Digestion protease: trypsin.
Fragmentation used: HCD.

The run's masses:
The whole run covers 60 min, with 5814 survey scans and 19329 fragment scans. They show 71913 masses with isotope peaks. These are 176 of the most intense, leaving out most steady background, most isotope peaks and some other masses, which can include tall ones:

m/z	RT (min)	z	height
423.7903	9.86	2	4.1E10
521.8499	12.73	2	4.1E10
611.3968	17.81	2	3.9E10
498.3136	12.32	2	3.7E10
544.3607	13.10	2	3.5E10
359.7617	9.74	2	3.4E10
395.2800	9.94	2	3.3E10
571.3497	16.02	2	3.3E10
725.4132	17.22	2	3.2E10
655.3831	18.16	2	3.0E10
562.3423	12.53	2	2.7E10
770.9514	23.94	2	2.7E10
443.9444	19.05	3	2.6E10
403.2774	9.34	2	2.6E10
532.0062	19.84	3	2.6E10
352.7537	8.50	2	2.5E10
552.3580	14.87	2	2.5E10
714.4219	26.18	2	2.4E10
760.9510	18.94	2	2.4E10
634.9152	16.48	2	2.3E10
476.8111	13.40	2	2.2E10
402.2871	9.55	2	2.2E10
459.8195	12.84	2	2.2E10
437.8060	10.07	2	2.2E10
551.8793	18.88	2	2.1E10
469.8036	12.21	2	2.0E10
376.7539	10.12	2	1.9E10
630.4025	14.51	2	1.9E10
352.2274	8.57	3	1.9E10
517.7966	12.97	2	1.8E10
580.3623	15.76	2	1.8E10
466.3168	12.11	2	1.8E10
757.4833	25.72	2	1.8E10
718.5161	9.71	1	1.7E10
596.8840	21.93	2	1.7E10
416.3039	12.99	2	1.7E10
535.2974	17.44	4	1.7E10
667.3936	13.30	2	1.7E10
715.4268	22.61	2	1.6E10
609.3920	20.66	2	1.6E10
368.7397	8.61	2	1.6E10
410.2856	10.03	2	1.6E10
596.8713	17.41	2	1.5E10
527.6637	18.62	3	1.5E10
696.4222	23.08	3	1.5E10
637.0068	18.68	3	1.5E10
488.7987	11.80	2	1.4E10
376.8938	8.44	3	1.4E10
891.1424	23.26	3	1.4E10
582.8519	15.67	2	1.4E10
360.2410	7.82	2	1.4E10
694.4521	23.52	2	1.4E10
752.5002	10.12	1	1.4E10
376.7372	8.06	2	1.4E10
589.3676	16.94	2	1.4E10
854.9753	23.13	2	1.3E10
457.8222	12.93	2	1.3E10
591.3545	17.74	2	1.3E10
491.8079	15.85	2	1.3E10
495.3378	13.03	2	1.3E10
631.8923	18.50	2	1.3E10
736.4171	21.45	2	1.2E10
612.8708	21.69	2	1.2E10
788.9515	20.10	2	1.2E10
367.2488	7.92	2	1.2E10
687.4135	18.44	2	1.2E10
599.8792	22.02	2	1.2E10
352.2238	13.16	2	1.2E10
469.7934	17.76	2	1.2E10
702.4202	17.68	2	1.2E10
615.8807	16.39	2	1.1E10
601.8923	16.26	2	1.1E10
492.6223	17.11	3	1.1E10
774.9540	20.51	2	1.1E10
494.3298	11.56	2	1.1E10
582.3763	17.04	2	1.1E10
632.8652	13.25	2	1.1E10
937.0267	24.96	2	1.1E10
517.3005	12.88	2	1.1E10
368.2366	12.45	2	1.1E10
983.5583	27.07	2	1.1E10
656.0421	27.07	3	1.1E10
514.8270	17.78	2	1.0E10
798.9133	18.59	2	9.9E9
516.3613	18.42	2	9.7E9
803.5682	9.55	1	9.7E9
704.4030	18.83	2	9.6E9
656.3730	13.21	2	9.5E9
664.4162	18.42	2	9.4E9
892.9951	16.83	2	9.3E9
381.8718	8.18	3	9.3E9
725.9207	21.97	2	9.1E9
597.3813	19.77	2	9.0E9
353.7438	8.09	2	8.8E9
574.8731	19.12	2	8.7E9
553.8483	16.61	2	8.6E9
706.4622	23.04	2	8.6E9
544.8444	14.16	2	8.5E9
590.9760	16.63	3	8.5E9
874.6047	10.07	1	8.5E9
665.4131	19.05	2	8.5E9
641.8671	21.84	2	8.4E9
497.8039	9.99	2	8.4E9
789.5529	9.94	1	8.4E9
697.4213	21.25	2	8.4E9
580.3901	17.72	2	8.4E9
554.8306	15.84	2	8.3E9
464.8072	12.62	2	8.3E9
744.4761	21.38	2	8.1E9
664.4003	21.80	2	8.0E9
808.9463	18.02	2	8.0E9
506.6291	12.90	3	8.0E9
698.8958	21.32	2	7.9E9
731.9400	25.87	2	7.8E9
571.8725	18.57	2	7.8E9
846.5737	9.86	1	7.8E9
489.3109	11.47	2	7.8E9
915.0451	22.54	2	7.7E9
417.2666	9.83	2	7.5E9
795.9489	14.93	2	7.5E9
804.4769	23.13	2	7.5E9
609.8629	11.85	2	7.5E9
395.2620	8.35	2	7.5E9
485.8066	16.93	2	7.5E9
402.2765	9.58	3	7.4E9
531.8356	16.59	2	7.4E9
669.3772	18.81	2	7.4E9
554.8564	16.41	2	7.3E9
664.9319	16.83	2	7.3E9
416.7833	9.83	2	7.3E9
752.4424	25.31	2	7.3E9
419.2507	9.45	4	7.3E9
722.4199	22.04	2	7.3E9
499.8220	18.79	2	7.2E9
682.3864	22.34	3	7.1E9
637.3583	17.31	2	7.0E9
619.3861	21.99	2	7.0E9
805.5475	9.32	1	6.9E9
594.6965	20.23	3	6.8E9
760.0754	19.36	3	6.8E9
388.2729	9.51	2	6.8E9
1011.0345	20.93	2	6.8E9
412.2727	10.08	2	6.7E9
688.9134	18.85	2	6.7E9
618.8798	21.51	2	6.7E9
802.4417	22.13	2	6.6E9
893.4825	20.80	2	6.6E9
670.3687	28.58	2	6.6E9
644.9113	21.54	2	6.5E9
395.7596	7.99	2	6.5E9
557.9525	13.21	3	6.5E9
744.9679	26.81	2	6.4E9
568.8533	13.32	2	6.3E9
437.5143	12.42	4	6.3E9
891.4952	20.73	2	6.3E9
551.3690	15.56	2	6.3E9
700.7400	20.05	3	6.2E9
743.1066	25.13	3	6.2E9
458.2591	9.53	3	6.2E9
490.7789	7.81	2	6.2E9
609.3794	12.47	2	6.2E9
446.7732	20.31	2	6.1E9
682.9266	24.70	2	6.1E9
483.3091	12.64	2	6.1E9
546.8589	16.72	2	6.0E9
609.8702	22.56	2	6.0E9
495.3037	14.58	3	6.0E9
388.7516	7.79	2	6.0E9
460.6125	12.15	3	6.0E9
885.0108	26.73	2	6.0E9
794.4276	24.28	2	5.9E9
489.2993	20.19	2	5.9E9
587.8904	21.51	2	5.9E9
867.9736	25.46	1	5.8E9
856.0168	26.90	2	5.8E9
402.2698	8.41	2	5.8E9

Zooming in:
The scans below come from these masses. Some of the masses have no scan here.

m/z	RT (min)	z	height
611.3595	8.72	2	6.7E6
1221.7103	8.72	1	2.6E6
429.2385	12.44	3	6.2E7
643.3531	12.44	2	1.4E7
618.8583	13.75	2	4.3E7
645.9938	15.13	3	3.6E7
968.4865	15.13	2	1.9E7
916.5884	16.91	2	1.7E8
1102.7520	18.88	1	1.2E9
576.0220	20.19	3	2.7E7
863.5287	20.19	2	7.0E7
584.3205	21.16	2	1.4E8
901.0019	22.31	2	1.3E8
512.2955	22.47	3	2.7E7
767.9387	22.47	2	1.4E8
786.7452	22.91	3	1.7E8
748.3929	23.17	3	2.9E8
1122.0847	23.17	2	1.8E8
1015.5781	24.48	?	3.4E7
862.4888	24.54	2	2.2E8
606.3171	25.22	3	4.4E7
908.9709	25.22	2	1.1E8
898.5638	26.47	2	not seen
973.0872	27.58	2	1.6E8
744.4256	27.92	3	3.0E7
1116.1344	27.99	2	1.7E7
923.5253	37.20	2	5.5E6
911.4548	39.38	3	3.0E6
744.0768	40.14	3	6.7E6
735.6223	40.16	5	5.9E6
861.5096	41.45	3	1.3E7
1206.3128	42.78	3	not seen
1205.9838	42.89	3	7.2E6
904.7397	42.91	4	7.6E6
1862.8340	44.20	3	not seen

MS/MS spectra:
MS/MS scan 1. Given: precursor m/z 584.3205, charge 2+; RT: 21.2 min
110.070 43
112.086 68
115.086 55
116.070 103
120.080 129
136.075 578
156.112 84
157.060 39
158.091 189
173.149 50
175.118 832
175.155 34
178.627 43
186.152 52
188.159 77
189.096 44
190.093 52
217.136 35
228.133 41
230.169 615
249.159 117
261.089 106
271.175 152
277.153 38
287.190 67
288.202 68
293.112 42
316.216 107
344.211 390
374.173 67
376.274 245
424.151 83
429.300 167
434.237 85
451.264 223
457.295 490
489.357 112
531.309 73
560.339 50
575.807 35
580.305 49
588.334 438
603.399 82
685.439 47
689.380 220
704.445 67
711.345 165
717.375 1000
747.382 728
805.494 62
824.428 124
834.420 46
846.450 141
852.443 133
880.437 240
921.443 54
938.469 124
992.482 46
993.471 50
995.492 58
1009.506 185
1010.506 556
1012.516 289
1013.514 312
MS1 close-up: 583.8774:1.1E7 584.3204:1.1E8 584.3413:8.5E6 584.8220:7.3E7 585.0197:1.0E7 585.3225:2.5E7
Interpretation: [TMT6plex]-NIMEYLR
Confidence: 99%
Other possibilities: none
Annotated peaks: {"R-NH3 immonium": 112.09, "Y immonium": 136.08, "y1-NH3": 158.09, "y1": 175.12, "cleaved tag": 230.17, "internal-YL-CO": 249.16, "internal-ME": 261.09, "y2-NH3": 271.18, "internal-YL": 277.15, "y2": 288.20, "internal-EY": 293.11, "a1": 316.22, "b1": 344.21, "internal-IME": 374.17, "internal-MEY": 424.15, "a2": 429.30, "y3-NH3": 434.24, "y3": 451.26, "b2": 457.30, "a3": 560.34, "prec-NH3^2+": 575.81, "y4": 580.31, "b3": 588.33, "a4": 689.38, "y5": 711.35, "b4": 717.38, "y6": 824.43, "a5": 852.44, "b5": 880.44}

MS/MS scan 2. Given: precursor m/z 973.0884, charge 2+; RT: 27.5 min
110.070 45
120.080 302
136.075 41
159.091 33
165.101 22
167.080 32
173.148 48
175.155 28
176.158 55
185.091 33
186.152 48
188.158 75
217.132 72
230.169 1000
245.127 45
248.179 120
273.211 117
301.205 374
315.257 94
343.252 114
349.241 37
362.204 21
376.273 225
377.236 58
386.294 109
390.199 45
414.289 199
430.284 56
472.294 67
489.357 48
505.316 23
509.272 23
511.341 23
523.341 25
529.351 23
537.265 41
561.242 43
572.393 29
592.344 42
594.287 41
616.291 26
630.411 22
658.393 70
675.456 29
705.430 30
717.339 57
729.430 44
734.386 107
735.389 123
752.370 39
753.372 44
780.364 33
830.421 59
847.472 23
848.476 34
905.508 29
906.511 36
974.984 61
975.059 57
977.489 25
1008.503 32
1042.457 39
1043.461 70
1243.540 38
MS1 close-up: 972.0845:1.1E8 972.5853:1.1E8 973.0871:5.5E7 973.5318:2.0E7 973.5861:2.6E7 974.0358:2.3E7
Interpretation: unknown

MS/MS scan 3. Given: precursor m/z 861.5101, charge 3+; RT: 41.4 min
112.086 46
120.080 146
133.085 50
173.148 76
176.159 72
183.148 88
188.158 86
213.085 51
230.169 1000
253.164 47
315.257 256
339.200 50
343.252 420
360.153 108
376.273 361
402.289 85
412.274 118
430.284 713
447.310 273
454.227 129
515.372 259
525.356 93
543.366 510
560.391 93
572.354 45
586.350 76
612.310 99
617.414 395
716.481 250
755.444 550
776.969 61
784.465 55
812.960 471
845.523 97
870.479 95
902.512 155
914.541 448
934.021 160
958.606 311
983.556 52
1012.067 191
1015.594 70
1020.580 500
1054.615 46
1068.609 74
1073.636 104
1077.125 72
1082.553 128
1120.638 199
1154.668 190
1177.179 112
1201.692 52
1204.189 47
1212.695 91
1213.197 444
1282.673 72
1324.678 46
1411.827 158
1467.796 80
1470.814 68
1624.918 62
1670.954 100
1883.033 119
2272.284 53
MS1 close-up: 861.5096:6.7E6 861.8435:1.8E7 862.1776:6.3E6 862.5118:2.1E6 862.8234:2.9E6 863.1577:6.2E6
Interpretation: [TMT6plex]-LSIPDFLRPLQDLEVGLAK[TMT6plex]
Confidence: 99%
Other possibilities: none
Annotated peaks: {"R-NH3 immonium": 112.09, "F immonium": 120.08, "internal-PD": 213.09, "cleaved tag": 230.17, "a1": 315.26, "internal-PLQ": 339.20, "b1": 343.25, "internal-PDF": 360.15, "y1": 376.27, "a2": 402.29, "b2-H2O": 412.27, "b2": 430.28, "y2": 447.31, "internal-PLQD": 454.23, "a3": 515.37, "b3-H2O": 525.36, "b3": 543.37, "y3": 560.39, "b8^2+": 586.35, "y4": 617.41, "y5": 716.48, "b5": 755.44, "y12^2+": 784.47, "b12^2+": 812.96, "y6": 845.52, "b6": 902.51, "y14^2+": 914.54, "b14^2+": 934.02, "y7": 958.61, "b15^2+": 983.56, "b16^2+": 1012.07, "b7": 1015.59, "y16^2+": 1020.58, "b17^2+": 1068.61, "y8": 1073.64, "y17^2+": 1077.13, "y18^2+": 1120.64, "b8-NH3": 1154.67, "y9": 1201.69, "y11": 1411.83, "b12": 1624.92}

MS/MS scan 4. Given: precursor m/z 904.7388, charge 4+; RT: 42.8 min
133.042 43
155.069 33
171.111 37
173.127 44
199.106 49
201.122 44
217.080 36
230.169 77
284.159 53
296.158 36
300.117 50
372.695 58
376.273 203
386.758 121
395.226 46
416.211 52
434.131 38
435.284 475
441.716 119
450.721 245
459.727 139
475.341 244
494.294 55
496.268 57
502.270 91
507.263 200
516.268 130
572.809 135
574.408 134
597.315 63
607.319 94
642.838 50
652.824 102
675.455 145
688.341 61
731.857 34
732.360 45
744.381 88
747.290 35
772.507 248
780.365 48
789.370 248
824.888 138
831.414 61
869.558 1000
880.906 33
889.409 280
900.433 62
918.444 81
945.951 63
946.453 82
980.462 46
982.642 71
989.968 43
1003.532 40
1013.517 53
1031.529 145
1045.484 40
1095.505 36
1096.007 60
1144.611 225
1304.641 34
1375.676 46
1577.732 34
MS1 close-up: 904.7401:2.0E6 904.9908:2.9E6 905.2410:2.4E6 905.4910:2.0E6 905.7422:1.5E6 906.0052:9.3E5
Interpretation: [TMT6plex]-EHTFSSLLC[Carbamidomethyl]ASDAELSETLSLLLPPTVVK[TMT6plex]
Confidence: 99%
Other possibilities: none
Annotated peaks: {"C(cam) immonium": 133.04, "internal-PT-CO": 171.11, "internal-SL-CO": 173.13, "internal-PT": 199.11, "internal-SL": 201.12, "internal-SE": 217.08, "cleaved tag": 230.17, "internal-PPT": 296.16, "b4^2+": 372.70, "y1": 376.27, "y5^2+": 386.76, "internal-PPTV": 395.23, "b5^2+": 416.21, "internal-C[Carbamidomethyl]ASD": 434.13, "y6^2+": 435.28, "b6-H2O^2+": 450.72, "b6^2+": 459.73, "y2": 475.34, "internal-PPTVV": 494.29, "b2": 496.27, "b7-H2O^2+": 507.26, "b7^2+": 516.27, "b8^2+": 572.81, "y3": 574.41, "b3": 597.32, "b9^2+": 652.82, "y4": 675.46, "b10^2+": 688.34, "b11^2+": 731.86, "b11^2+ isotope": 732.36, "b4": 744.38, "y5": 772.51, "b12-H2O^2+": 780.37, "b12^2+": 789.37, "b13^2+": 824.89, "b5": 831.41, "y6": 869.56, "b14^2+": 889.41, "b6-H2O": 900.43, "b6": 918.44, "b15^2+": 945.95, "b15^2+ isotope": 946.45, "b16-H2O^2+": 980.46, "y7": 982.64, "a7": 1003.53, "b7-H2O": 1013.52, "b7": 1031.53, "b18-H2O^2+": 1095.51, "b18-H2O^2+ isotope": 1096.01, "b8": 1144.61, "b9": 1304.64, "b10": 1375.68, "b12": 1577.73}

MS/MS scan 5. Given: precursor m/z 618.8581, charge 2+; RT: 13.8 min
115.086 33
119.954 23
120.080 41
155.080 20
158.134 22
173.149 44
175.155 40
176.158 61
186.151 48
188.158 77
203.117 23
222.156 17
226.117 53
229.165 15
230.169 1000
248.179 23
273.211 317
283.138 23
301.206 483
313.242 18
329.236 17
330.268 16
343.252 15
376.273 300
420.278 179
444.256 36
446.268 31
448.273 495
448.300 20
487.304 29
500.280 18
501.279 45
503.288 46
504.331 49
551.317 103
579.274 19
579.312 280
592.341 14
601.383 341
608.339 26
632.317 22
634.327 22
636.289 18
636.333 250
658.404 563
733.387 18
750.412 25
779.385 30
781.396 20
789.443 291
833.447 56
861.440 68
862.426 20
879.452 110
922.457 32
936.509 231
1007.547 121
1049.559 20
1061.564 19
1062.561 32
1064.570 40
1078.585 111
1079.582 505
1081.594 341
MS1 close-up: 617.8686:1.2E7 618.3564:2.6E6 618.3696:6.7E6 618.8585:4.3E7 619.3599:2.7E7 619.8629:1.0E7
Interpretation: [TMT6plex]-AFMGPQK[TMT6plex]
Confidence: 99%
Other possibilities: none
Annotated peaks: {"F immonium": 120.08, "internal-GP": 155.08, "internal-PQ": 226.12, "cleaved tag": 230.17, "a1": 273.21, "internal-GPQ": 283.14, "b1": 301.21, "y1": 376.27, "a2": 420.28, "b2": 448.27, "y2-NH3": 487.30, "y2": 504.33, "a3": 551.32, "b3": 579.31, "y3": 601.38, "a4": 608.34, "b4": 636.33, "y4": 658.40, "b5": 733.39, "y5": 789.44, "a6": 833.45, "b6": 861.44, "y6": 936.51}

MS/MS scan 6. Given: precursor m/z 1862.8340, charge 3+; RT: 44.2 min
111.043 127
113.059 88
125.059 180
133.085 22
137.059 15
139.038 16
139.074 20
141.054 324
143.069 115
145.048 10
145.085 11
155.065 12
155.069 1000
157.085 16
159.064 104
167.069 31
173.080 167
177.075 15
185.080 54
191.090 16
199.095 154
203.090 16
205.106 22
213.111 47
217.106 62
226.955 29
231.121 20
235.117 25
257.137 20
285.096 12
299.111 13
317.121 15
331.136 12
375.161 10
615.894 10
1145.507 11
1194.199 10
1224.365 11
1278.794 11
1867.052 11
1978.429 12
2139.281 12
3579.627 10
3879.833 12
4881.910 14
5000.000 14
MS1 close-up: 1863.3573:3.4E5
Interpretation: no peptide assigned

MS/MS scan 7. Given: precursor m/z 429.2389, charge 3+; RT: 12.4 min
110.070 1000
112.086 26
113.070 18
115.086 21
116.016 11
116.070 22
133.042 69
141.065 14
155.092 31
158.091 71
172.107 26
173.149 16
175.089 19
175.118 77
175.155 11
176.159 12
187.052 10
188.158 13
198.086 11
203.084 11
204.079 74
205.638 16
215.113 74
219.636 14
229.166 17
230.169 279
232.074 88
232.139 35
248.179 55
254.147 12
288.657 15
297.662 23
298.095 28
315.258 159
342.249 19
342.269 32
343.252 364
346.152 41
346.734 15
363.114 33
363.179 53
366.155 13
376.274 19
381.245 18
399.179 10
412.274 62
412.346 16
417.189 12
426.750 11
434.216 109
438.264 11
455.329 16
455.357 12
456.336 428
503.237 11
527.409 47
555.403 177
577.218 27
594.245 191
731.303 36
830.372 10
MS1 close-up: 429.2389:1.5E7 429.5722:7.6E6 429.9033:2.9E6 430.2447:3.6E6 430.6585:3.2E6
Interpretation: [TMT6plex]-ILVHC[Carbamidomethyl]AMGR
Confidence: 99%
Other possibilities: none
Annotated peaks: {"H immonium": 110.07, "R-NH3 immonium": 112.09, "C(cam) immonium": 133.04, "y1-NH3": 158.09, "internal-AM-CO": 175.09, "y1": 175.12, "internal-AM": 203.08, "internal-C[Carbamidomethyl]A-CO": 204.08, "y2-NH3": 215.11, "cleaved tag": 230.17, "internal-C[Carbamidomethyl]A": 232.07, "y2": 232.14, "internal-HC[Carbamidomethyl]": 298.10, "a1": 315.26, "b1": 343.25, "y3-NH3": 346.15, "b4^2+": 346.73, "internal-C[Carbamidomethyl]AM": 363.11, "y3": 363.18, "y6^2+": 366.16, "y4-NH3": 417.19, "b5^2+": 426.75, "y4": 434.22, "b2": 456.34, "a3": 527.41, "b3": 555.40, "y5-NH3": 577.22, "y5": 594.25, "y6": 731.30, "y7": 830.37}

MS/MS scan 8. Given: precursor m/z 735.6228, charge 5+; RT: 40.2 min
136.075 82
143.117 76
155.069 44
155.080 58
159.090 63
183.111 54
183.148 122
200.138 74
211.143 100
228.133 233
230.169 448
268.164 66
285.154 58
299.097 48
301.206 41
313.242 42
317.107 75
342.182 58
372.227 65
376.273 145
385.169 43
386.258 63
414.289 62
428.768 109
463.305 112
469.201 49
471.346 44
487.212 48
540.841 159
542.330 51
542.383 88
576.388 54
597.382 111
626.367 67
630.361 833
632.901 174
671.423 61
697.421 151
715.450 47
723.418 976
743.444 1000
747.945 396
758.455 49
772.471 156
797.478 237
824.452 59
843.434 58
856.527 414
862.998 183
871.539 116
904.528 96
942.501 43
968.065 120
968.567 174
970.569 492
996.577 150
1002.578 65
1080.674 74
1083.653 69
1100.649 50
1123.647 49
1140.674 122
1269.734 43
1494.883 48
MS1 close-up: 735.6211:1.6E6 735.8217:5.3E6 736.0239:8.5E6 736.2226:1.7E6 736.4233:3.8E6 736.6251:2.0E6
Interpretation: [TMT6plex]-AITDIINIGIGGSDLGPLMVTEALK[TMT6plex]PYSK[TMT6plex]
Confidence: 99%
Other possibilities: none
Annotated peaks: {"Y immonium": 136.08, "internal-GP": 155.08, "internal-PL-CO": 183.15, "internal-IN-CO": 200.14, "internal-PL": 211.14, "internal-IN": 228.13, "cleaved tag": 230.17, "internal-LGP": 268.16, "internal-NIG": 285.15, "b1": 301.21, "internal-GGSD": 317.11, "internal-PLM": 342.18, "y1": 376.27, "b2": 414.29, "y2": 463.31, "internal-LK[TMT6plex]": 471.35, "y5^2+": 540.84, "internal-ALK[TMT6plex]": 542.38, "y6^2+": 597.38, "y3": 626.37, "b4": 630.36, "y7^2+": 632.90, "internal-EALK[TMT6plex]": 671.42, "y8^2+": 697.42, "a5": 715.45, "y4": 723.42, "b5": 743.44, "y9^2+": 747.95, "y10^2+": 797.48, "b6": 856.53, "y11^2+": 863.00, "y13^2+": 968.07, "y13^2+ isotope": 968.57, "b7": 970.57, "y14^2+": 996.58, "y5": 1080.67, "b8": 1083.65, "b9-NH3": 1123.65, "b9": 1140.67, "y9": 1494.88}

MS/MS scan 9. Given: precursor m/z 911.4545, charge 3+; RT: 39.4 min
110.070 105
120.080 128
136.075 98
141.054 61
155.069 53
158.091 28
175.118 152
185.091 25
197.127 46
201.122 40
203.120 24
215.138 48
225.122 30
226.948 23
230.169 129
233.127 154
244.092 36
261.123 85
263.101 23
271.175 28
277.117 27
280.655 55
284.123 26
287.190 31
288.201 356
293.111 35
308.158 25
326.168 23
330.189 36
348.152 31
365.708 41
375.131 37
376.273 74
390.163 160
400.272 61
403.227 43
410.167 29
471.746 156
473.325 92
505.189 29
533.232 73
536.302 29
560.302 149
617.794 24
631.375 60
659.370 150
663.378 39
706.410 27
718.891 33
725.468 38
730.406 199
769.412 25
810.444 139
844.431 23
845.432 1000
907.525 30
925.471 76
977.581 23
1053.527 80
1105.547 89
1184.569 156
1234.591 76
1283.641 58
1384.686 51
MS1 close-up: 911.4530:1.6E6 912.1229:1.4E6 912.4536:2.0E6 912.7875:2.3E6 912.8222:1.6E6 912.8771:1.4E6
Interpretation: [TMT6plex]-GIC[Carbamidomethyl]VADPYEITVMQDFFIDLR selected as M+1
Confidence: 99%
Other possibilities: none
Annotated peaks: {"F immonium": 120.08, "Y immonium": 136.08, "y1-NH3": 158.09, "y1": 175.12, "internal-IT-H2O": 197.13, "internal-TV": 201.12, "internal-IT": 215.14, "cleaved tag": 230.17, "internal-PY-CO": 233.13, "internal-QD": 244.09, "internal-PY": 261.12, "internal-DF": 263.10, "y2-NH3": 271.18, "internal-ADP": 284.12, "b1": 287.19, "y2": 288.20, "internal-YE": 293.11, "internal-MQD": 375.13, "internal-PYE": 390.16, "b2": 400.27, "y3": 403.23, "internal-DFF": 410.17, "internal-DPYE": 505.19, "b3": 560.30, "a4": 631.38, "b4": 659.37, "y5": 663.38, "b5": 730.41, "y6": 810.44, "b6": 845.43, "y7": 925.47, "y8": 1053.53, "b8": 1105.55, "y9": 1184.57, "b9": 1234.59, "y10": 1283.64, "y11": 1384.69}

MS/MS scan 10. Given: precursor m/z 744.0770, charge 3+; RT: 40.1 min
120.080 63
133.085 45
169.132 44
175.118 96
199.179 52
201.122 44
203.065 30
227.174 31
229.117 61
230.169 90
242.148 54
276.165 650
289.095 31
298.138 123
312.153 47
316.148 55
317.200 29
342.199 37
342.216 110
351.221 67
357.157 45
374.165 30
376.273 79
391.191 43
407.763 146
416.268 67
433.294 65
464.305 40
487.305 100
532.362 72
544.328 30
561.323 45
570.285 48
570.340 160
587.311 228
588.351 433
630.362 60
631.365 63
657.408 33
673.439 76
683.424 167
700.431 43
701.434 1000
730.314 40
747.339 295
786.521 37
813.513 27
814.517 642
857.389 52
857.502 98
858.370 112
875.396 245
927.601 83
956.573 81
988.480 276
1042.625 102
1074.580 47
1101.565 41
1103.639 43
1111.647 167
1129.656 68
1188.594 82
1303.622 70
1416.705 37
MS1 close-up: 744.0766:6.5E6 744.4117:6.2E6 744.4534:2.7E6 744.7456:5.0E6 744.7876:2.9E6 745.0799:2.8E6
Interpretation: [TMT6plex]-SVATLILDSLLQC[Carbamidomethyl]PVDTR
Confidence: 99%
Other possibilities: none
Annotated peaks: {"y1": 175.12, "internal-LI-CO": 199.18, "internal-SL": 201.12, "internal-DS": 203.07, "internal-LI": 227.17, "internal-LD": 229.12, "cleaved tag": 230.17, "internal-LQ": 242.15, "y2": 276.17, "internal-QC[Carbamidomethyl]": 289.10, "internal-LDS-H2O": 298.14, "internal-PVD": 312.15, "internal-LDS": 316.15, "b1": 317.20, "internal-ILD": 342.20, "internal-C[Carbamidomethyl]PV": 357.16, "y3-NH3": 374.17, "y3": 391.19, "b2": 416.27, "b3": 487.31, "y5-NH3": 570.29, "b4-H2O": 570.34, "y5": 587.31, "b4": 588.35, "a5": 673.44, "b5-H2O": 683.42, "b5": 701.43, "y6-NH3": 730.31, "y6": 747.34, "a6": 786.52, "b6": 814.52, "y7-H2O": 857.39, "y7-NH3": 858.37, "y7": 875.40, "b7": 927.60, "y8": 988.48, "b8": 1042.63, "y9": 1101.57, "b9-H2O": 1111.65, "b9": 1129.66, "y10": 1188.59, "y11": 1303.62, "y12": 1416.71}

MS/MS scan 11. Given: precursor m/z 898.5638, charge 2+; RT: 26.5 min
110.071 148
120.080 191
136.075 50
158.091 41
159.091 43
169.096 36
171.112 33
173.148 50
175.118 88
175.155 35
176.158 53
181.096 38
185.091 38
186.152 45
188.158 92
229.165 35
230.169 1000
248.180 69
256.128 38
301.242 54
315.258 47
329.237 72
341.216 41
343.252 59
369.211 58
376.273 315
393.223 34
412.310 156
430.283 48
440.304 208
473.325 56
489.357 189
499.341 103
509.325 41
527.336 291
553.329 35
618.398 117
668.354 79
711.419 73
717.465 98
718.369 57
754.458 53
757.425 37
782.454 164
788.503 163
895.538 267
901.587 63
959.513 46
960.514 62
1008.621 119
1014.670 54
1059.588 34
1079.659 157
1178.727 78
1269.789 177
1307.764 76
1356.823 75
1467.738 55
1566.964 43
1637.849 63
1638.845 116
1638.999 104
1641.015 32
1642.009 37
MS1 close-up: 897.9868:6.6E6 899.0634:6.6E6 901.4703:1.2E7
Interpretation: [TMT6plex]-PLSPSALIAVEIK[TMT6plex]
Confidence: 99%
Other possibilities: none
Annotated peaks: {"internal-AV": 171.11, "internal-SP": 185.09, "cleaved tag": 230.17, "internal-PSA": 256.13, "internal-PSAL": 369.21, "y1": 376.27, "a2": 412.31, "b2": 440.30, "y2": 489.36, "a3": 499.34, "b3-H2O": 509.33, "b3": 527.34, "internal-PSALIA": 553.33, "y3": 618.40, "b5": 711.42, "y4": 717.47, "a6": 754.46, "b6": 782.45, "y5": 788.50, "b7": 895.54, "y6": 901.59, "b8": 1008.62, "y7": 1014.67, "b9": 1079.66, "b10": 1178.73, "y10": 1269.79, "b11": 1307.76, "y11": 1356.82}

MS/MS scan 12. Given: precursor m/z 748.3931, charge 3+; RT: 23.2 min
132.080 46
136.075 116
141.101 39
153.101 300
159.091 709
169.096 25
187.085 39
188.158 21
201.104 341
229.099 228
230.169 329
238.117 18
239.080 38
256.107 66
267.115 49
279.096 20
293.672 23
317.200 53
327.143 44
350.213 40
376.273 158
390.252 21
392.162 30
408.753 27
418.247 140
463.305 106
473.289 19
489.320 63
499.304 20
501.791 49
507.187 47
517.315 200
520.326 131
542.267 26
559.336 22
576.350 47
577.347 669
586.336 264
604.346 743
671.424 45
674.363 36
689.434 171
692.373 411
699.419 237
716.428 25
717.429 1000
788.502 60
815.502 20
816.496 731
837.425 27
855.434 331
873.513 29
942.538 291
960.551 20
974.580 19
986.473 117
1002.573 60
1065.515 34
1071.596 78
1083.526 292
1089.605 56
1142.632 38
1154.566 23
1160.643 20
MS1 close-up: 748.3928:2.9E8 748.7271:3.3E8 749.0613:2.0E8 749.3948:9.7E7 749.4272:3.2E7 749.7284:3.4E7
Interpretation: [TMT6plex]-STVSLVWSAPMYDGGSK[TMT6plex]
Confidence: 99%
Other possibilities: none
Annotated peaks: {"Y immonium": 136.08, "internal-AP-CO": 141.10, "W immonium": 159.09, "internal-AP": 169.10, "internal-PM-CO": 201.10, "internal-PM": 229.10, "cleaved tag": 230.17, "internal-YD": 279.10, "b1": 317.20, "y1": 376.27, "a2": 390.25, "internal-PMY": 392.16, "b2": 418.25, "y2": 463.31, "a3": 489.32, "b3-H2O": 499.30, "internal-PMYD": 507.19, "b3": 517.32, "y3": 520.33, "y8^2+": 542.27, "y4-H2O": 559.34, "a4": 576.35, "y4": 577.35, "b4-H2O": 586.34, "b4": 604.35, "y5-H2O": 674.36, "a5": 689.43, "y5": 692.37, "b5-H2O": 699.42, "b5": 717.43, "a6": 788.50, "b6": 816.50, "y6-H2O": 837.43, "y6": 855.43, "a7": 974.58, "y7": 986.47, "b7": 1002.57, "y8-H2O": 1065.52, "b8-H2O": 1071.60, "y8": 1083.53, "b8": 1089.61, "b9-H2O": 1142.63, "y9": 1154.57, "b9": 1160.64}

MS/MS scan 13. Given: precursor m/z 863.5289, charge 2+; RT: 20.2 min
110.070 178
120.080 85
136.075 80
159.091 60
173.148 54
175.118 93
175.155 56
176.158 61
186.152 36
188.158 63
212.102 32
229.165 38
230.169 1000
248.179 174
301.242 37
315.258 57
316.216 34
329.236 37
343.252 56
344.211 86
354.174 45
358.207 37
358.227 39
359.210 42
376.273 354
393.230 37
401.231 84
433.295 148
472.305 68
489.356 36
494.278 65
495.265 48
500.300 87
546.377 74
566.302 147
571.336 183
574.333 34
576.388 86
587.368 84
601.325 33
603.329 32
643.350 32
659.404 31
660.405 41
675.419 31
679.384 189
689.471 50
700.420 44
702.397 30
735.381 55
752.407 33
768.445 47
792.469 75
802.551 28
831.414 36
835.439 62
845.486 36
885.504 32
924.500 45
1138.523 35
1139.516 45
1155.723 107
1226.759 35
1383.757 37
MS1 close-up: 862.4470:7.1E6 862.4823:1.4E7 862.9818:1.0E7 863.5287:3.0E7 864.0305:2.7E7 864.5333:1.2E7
Interpretation: [TMT6plex]-NGVAPGAQILSIK[TMT6plex]
Confidence: 99%
Other possibilities: none
Annotated peaks: {"cleaved tag": 230.17, "a1": 316.22, "b1": 344.21, "internal-PGAQ": 354.17, "y1": 376.27, "b2": 401.23, "a3": 472.31, "y2": 489.36, "b3": 500.30, "b4": 571.34, "y3": 576.39, "y4": 689.47, "y5": 802.55, "b8": 924.50, "y9": 1155.72, "y10": 1226.76}

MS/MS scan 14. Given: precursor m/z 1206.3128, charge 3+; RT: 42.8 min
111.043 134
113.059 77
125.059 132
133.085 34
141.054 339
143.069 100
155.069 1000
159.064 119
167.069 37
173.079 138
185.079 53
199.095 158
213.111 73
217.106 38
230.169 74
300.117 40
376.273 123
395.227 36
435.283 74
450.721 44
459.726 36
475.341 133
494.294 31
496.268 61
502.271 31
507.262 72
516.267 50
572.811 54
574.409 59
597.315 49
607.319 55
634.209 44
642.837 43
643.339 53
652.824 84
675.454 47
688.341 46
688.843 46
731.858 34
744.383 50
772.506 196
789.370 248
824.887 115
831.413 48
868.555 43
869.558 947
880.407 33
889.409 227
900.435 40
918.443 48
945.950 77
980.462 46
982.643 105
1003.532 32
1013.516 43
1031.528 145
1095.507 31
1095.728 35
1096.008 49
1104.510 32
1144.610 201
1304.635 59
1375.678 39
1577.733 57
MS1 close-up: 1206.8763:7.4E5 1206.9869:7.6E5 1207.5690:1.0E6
Interpretation: [TMT6plex]-EHTFSSLLC[Carbamidomethyl]ASDAELSETLSLLLPPTVVK[TMT6plex] selected as M+1
Confidence: 99%
Other possibilities: none
Annotated peaks: {"cleaved tag": 230.17, "y1": 376.27, "internal-PPTV": 395.23, "y6^2+": 435.28, "b6-H2O^2+": 450.72, "b6^2+": 459.73, "y2": 475.34, "internal-PPTVV": 494.29, "b2": 496.27, "b7-H2O^2+": 507.26, "b7^2+": 516.27, "b8^2+": 572.81, "y3": 574.41, "b3": 597.32, "b9^2+": 652.82, "y4": 675.45, "b10^2+": 688.34, "b10^2+ isotope": 688.84, "b11^2+": 731.86, "b4": 744.38, "y5": 772.51, "b12^2+": 789.37, "b13^2+": 824.89, "b5": 831.41, "y6": 869.56, "b14-H2O^2+": 880.41, "b14^2+": 889.41, "b6-H2O": 900.44, "b6": 918.44, "b15^2+": 945.95, "b16-H2O^2+": 980.46, "y7": 982.64, "a7": 1003.53, "b7-H2O": 1013.52, "b7": 1031.53, "b18-H2O^2+": 1095.51, "y8": 1095.73, "b18-H2O^2+ isotope": 1096.01, "b18^2+": 1104.51, "b8": 1144.61, "b9": 1304.64, "b10": 1375.68, "b12": 1577.73}

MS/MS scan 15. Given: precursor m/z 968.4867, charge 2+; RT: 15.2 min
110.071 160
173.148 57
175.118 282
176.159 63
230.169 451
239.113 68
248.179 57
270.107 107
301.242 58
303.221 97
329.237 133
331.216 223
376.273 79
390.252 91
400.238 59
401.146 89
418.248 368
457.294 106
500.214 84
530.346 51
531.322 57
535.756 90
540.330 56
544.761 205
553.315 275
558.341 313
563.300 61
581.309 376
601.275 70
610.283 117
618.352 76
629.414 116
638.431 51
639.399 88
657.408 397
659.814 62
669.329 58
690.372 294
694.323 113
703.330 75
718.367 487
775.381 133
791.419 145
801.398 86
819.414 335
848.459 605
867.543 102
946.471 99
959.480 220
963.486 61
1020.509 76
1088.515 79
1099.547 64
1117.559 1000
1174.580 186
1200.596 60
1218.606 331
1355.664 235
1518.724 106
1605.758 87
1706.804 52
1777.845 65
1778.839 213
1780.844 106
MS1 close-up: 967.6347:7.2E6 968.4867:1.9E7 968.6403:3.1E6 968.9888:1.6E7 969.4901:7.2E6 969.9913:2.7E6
Interpretation: [TMT6plex]-TSYHTPGDMVSITAAR
Confidence: 99%
Other possibilities: none
Annotated peaks: {"H immonium": 110.07, "y1": 175.12, "cleaved tag": 230.17, "internal-HT": 239.11, "internal-PGD": 270.11, "a1": 303.22, "b1": 331.22, "a2": 390.25, "b2-H2O": 400.24, "internal-PGDM": 401.15, "b2": 418.25, "internal-PGDMV": 500.21, "y5": 531.32, "b8-H2O^2+": 535.76, "b8^2+": 544.76, "a3": 553.32, "b3-H2O": 563.30, "b3": 581.31, "b9-H2O^2+": 601.28, "b9^2+": 610.28, "y6": 618.35, "b10^2+": 659.81, "y13-H2O^2+": 669.33, "a4": 690.37, "b11-H2O^2+": 694.32, "b11^2+": 703.33, "b4": 718.37, "a5": 791.42, "b5-H2O": 801.40, "b5": 819.41, "y8": 848.46, "prec-H2O^2+": 959.48, "y9": 963.49, "y10": 1020.51, "b8": 1088.52, "y11-H2O": 1099.55, "y11": 1117.56, "y12-H2O": 1200.60, "y12": 1218.61, "y13": 1355.66, "b12": 1518.72, "y15": 1605.76}

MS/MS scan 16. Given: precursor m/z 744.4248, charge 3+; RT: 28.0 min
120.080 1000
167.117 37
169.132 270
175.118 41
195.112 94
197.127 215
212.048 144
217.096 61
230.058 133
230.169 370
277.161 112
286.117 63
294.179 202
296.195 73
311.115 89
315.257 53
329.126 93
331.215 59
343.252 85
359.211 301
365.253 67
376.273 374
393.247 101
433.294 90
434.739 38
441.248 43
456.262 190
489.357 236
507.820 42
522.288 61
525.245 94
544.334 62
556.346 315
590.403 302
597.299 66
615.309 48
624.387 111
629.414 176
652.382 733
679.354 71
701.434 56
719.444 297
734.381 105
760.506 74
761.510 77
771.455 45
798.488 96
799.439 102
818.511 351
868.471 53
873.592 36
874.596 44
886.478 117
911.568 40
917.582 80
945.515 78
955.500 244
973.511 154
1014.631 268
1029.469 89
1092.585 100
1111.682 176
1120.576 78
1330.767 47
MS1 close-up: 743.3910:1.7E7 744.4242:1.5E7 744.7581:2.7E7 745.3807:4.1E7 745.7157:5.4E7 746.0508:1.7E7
Interpretation: [TMT6plex]-EPPVFSSFPPVVETLK[TMT6plex]
Confidence: 99%
Other possibilities: none
Annotated peaks: {"F immonium": 120.08, "internal-PP-CO": 167.12, "internal-PV-CO": 169.13, "internal-PP": 195.11, "internal-PV": 197.13, "cleaved tag": 230.17, "internal-PPV": 294.18, "internal-PVV": 296.20, "a1": 331.22, "b1": 359.21, "y1": 376.27, "internal-PPVV": 393.25, "internal-PPVF": 441.25, "b2": 456.26, "y2": 489.36, "y7^2+": 507.82, "internal-PPVVE": 522.29, "y8^2+": 556.35, "y3": 590.40, "internal-PPVFSS": 615.31, "a4": 624.39, "b4": 652.38, "y4-H2O": 701.43, "y4": 719.44, "y5": 818.51, "b6-H2O": 868.47, "b6": 886.48, "y6": 917.58, "a7": 945.52, "b7-H2O": 955.50, "b7": 973.51, "y7": 1014.63, "a8": 1092.59, "y8": 1111.68, "b8": 1120.58}

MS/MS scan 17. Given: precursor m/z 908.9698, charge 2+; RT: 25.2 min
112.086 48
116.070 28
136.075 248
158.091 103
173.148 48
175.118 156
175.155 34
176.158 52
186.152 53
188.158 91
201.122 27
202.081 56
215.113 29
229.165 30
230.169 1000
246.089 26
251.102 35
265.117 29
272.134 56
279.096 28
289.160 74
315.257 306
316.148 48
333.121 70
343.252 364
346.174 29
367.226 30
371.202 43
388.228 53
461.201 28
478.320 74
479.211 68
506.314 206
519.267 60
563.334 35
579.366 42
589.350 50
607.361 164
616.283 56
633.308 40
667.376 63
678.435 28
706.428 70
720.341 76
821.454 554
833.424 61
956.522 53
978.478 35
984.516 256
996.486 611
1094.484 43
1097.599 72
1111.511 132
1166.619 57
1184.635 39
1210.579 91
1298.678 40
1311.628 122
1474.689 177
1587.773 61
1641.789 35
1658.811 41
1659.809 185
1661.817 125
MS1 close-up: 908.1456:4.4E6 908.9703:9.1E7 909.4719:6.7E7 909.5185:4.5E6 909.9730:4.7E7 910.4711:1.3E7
Interpretation: [TMT6plex]-LYTVDYLSNMVGGR
Confidence: 99%
Other possibilities: none
Annotated peaks: {"R-NH3 immonium": 112.09, "Y immonium": 136.08, "y1-NH3": 158.09, "y1": 175.12, "internal-TV": 201.12, "internal-SN": 202.08, "y2-NH3": 215.11, "cleaved tag": 230.17, "internal-NM": 246.09, "internal-DY-CO": 251.10, "internal-YT": 265.12, "y3-NH3": 272.13, "internal-DY": 279.10, "y3": 289.16, "a1": 315.26, "internal-TVD": 316.15, "internal-SNM": 333.12, "b1": 343.25, "y4-NH3": 371.20, "y4": 388.23, "a2": 478.32, "internal-YTVD": 479.21, "b2": 506.31, "y5": 519.27, "a3": 579.37, "b3-H2O": 589.35, "b3": 607.36, "y6-NH3": 616.28, "y6": 633.31, "a4": 678.44, "b4": 706.43, "y7": 720.34, "b5": 821.45, "y8": 833.42, "a6": 956.52, "y9-H2O": 978.48, "b6": 984.52, "y9": 996.49, "y10-NH3": 1094.48, "b7": 1097.60, "y10": 1111.51, "b8-H2O": 1166.62, "b8": 1184.64, "y11": 1210.58, "b9": 1298.68, "y12": 1311.63, "y13": 1474.69}

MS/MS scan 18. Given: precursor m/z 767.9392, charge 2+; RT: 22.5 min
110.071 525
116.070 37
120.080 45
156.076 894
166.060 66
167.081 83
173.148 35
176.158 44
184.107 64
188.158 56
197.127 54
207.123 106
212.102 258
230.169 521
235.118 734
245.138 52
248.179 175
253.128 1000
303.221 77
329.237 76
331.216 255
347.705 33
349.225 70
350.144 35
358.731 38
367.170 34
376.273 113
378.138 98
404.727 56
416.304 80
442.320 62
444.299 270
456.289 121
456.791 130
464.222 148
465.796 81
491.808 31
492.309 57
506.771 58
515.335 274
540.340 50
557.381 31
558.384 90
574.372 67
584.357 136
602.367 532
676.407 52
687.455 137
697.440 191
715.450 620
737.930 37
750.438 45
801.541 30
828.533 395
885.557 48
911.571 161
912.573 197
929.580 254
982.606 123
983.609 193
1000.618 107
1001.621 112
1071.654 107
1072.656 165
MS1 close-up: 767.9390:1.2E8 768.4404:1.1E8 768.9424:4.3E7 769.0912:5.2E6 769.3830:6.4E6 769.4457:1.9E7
Interpretation: [TMT6plex]-TIASLLTAAPNPH
Confidence: 99%
Other possibilities: none
Annotated peaks: {"H immonium": 110.07, "y1": 156.08, "internal-PN-CO": 184.11, "internal-PN": 212.10, "cleaved tag": 230.17, "y2-H2O": 235.12, "y2": 253.13, "a1": 303.22, "b1": 331.22, "y3-NH3": 350.14, "y3": 367.17, "a2": 416.30, "b2": 444.30, "y4": 464.22, "b3": 515.34, "a4": 574.37, "b4-H2O": 584.36, "b4": 602.37, "a5": 687.46, "b5-H2O": 697.44, "b5": 715.45, "b6": 828.53, "b7-H2O": 911.57, "b7": 929.58, "b8-H2O": 982.61, "b8": 1000.62, "b8 isotope": 1001.62, "b9": 1071.65}

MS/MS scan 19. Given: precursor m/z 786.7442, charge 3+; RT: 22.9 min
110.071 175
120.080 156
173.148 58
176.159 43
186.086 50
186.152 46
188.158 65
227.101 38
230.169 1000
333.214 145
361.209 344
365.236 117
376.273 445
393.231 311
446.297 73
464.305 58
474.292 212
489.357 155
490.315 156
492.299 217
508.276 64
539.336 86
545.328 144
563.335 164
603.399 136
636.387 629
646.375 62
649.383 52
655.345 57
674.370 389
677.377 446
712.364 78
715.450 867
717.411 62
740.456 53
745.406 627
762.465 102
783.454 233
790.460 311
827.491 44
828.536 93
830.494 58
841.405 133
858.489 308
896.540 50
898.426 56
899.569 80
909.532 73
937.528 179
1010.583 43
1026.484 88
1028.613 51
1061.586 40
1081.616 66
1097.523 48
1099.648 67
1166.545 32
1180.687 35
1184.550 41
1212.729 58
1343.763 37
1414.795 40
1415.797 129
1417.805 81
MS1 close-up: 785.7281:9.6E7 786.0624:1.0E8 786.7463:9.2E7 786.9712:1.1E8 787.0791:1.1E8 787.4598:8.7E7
Interpretation: [TMT6plex]-MFFGEGQASLSFSHLNK[TMT6plex]
Confidence: 99%
Other possibilities: none
Annotated peaks: {"H immonium": 110.07, "F immonium": 120.08, "cleaved tag": 230.17, "a1": 333.21, "b1": 361.21, "y1": 376.27, "y2": 490.32, "b2": 508.28, "y3": 603.40, "b3": 655.35, "b4": 712.36, "y4": 740.46, "y5": 827.49, "b5": 841.41, "b6": 898.43, "b7": 1026.48, "y7": 1061.59, "b8": 1097.52, "b9-H2O": 1166.55, "b9": 1184.55}
Further peaks fit a co-eluting peptide: [TMT6plex]-YVANLFPYK[TMT6plex] (2+), giving b2 492.30, y2 539.34, b3 563.34, y3 636.39, b4 677.38, y4 783.45, b5 790.46, y5 896.54, b6 937.53, y6 1010.58, y7 1081.62, y8 1180.69

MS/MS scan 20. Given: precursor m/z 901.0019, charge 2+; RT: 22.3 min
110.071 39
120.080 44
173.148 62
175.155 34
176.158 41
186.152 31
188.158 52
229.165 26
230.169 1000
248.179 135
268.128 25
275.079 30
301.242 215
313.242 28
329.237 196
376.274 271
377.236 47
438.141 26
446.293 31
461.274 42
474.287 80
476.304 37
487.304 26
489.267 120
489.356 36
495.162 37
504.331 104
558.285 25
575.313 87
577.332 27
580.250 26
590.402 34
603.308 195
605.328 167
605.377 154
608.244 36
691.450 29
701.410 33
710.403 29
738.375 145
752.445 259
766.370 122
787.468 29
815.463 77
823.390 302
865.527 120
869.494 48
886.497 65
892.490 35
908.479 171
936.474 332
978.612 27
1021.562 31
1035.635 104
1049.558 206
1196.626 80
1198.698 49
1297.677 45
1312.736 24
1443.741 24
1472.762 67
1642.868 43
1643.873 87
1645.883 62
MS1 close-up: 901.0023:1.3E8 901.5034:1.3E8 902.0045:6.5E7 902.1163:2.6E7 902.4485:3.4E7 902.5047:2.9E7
Interpretation: [TMT6plex]-VC[Carbamidomethyl]NYGLIFTQK[TMT6plex]
Confidence: 99%
Other possibilities: none
Annotated peaks: {"F immonium": 120.08, "cleaved tag": 230.17, "internal-C[Carbamidomethyl]N": 275.08, "a1": 301.24, "b1": 329.24, "y1": 376.27, "internal-C[Carbamidomethyl]NY": 438.14, "a2": 461.27, "y2-NH3": 487.30, "b2": 489.27, "internal-C[Carbamidomethyl]NYG": 495.16, "y2": 504.33, "a3": 575.31, "b3": 603.31, "y3": 605.38, "a4": 738.38, "y4": 752.45, "b4": 766.37, "b5": 823.39, "y5": 865.53, "prec-NH3^2+": 892.49, "a6": 908.48, "b6": 936.47, "y6": 978.61, "a7": 1021.56, "y7": 1035.64, "b7": 1049.56, "b8": 1196.63, "y8": 1198.70, "b9": 1297.68, "y9": 1312.74, "y10": 1472.76}

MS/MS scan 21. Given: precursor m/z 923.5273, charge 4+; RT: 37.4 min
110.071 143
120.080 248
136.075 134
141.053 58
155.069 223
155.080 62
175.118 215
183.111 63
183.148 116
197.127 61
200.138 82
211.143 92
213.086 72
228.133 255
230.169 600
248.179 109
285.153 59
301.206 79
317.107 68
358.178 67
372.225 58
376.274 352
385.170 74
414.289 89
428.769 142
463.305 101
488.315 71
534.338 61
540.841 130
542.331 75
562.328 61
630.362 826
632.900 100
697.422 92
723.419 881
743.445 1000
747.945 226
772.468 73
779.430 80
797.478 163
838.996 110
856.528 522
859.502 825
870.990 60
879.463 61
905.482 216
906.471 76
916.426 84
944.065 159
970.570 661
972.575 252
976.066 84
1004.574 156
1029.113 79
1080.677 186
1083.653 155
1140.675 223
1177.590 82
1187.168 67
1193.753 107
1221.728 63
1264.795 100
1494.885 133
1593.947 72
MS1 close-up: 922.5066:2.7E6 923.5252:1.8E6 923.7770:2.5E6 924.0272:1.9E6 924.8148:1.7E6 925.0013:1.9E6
Interpretation: [TMT6plex]-AITDIINIGIGGSDLGPLM[Oxidation]VTEALK[TMT6plex]PYSK[TMT6plex] selected as M+1
Confidence: 85%
Other possibilities: [TMT6plex]-AITDIINIGIGGSDLGP[Oxidation]LMVTEALK[TMT6plex]PYSK[TMT6plex] selected as M+1 [15%]
Localization is not certain.
Annotated peaks, taking the likeliest candidate: {"Y immonium": 136.08, "internal-GP": 155.08, "internal-PL-CO": 183.15, "internal-IN-CO": 200.14, "internal-PL": 211.14, "internal-IN": 228.13, "cleaved tag": 230.17, "internal-NIG": 285.15, "b1": 301.21, "internal-GGSD": 317.11, "internal-PLM[Oxidation]": 358.18, "y1": 376.27, "b2": 414.29, "y2": 463.31, "y5^2+": 540.84, "b4": 630.36, "y7^2+": 632.90, "y8^2+": 697.42, "y4": 723.42, "b5": 743.45, "y9^2+": 747.95, "y10^2+": 797.48, "y11-CH4SO^2+": 839.00, "b6": 856.53, "y11^2+": 870.99, "y13-CH4SO^2+": 944.07, "b7": 970.57, "y14-CH4SO^2+": 972.58, "y13^2+": 976.07, "y14^2+": 1004.57, "y5": 1080.68, "b8": 1083.65, "b9": 1140.68, "y6": 1193.75, "y7": 1264.80, "y9": 1494.89, "y10": 1593.95}

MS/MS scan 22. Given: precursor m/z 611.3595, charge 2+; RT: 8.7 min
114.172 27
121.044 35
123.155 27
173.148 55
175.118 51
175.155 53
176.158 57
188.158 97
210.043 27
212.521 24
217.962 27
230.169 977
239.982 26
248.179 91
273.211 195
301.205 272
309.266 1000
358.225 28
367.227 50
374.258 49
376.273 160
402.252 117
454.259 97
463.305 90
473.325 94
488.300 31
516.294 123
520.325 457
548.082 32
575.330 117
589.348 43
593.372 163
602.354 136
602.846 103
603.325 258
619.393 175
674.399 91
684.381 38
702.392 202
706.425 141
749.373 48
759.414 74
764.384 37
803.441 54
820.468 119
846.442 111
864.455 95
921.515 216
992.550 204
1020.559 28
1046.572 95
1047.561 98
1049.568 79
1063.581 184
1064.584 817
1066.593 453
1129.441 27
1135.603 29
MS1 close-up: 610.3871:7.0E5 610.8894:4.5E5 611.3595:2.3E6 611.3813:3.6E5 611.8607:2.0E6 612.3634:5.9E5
Interpretation: [TMT6plex]-ATNSVGSK[TMT6plex]
Confidence: 99%
Other possibilities: none
Annotated peaks: {"cleaved tag": 230.17, "a1": 273.21, "b1": 301.21, "a2": 374.26, "y1": 376.27, "b2": 402.25, "y2": 463.31, "a3": 488.30, "b3": 516.29, "y3": 520.33, "a4": 575.33, "prec-H2O^2+": 602.35, "prec-NH3^2+": 602.85, "b4": 603.33, "y4": 619.39, "a5": 674.40, "b5-H2O": 684.38, "b5": 702.39, "y5": 706.43, "b6": 759.41, "y6-NH3": 803.44, "y6": 820.47, "b7": 846.44, "y7": 921.52}

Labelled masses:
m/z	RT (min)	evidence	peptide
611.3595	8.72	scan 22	[TMT6plex]-ATNSVGSK[TMT6plex]
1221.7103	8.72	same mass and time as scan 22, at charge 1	[TMT6plex]-ATNSVGSK[TMT6plex]
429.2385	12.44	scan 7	[TMT6plex]-ILVHC[Carbamidomethyl]AMGR
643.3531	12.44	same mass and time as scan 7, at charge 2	[TMT6plex]-ILVHC[Carbamidomethyl]AMGR
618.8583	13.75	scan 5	[TMT6plex]-AFMGPQK[TMT6plex]
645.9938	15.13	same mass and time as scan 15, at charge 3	[TMT6plex]-TSYHTPGDMVSITAAR
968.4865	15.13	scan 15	[TMT6plex]-TSYHTPGDMVSITAAR
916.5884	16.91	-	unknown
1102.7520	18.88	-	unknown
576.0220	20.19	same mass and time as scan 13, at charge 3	[TMT6plex]-NGVAPGAQILSIK[TMT6plex]
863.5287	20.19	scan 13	[TMT6plex]-NGVAPGAQILSIK[TMT6plex]
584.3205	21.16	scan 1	[TMT6plex]-NIMEYLR
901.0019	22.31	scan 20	[TMT6plex]-VC[Carbamidomethyl]NYGLIFTQK[TMT6plex]
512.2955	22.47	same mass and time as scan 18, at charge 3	[TMT6plex]-TIASLLTAAPNPH
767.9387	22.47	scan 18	[TMT6plex]-TIASLLTAAPNPH
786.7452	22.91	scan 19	[TMT6plex]-MFFGEGQASLSFSHLNK[TMT6plex]
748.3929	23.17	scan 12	[TMT6plex]-STVSLVWSAPMYDGGSK[TMT6plex]
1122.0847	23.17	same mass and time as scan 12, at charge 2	[TMT6plex]-STVSLVWSAPMYDGGSK[TMT6plex]
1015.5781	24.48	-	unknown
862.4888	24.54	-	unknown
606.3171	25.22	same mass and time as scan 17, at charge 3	[TMT6plex]-LYTVDYLSNMVGGR
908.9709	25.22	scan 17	[TMT6plex]-LYTVDYLSNMVGGR
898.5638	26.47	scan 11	[TMT6plex]-PLSPSALIAVEIK[TMT6plex]
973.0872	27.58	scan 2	unknown
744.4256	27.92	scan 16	[TMT6plex]-EPPVFSSFPPVVETLK[TMT6plex]
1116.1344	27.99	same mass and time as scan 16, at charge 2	[TMT6plex]-EPPVFSSFPPVVETLK[TMT6plex]
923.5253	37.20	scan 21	[TMT6plex]-AITDIINIGIGGSDLGPLM[Oxidation]VTEALK[TMT6plex]PYSK[TMT6plex] selected as M+1 (site uncertain)
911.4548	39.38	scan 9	[TMT6plex]-GIC[Carbamidomethyl]VADPYEITVMQDFFIDLR selected as M+1
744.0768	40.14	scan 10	[TMT6plex]-SVATLILDSLLQC[Carbamidomethyl]PVDTR
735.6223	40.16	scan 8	[TMT6plex]-AITDIINIGIGGSDLGPLMVTEALK[TMT6plex]PYSK[TMT6plex]
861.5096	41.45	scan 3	[TMT6plex]-LSIPDFLRPLQDLEVGLAK[TMT6plex]
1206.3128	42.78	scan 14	[TMT6plex]-EHTFSSLLC[Carbamidomethyl]ASDAELSETLSLLLPPTVVK[TMT6plex] selected as M+1
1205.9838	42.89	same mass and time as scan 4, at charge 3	[TMT6plex]-EHTFSSLLC[Carbamidomethyl]ASDAELSETLSLLLPPTVVK[TMT6plex]
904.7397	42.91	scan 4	[TMT6plex]-EHTFSSLLC[Carbamidomethyl]ASDAELSETLSLLLPPTVVK[TMT6plex]
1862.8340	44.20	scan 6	unknown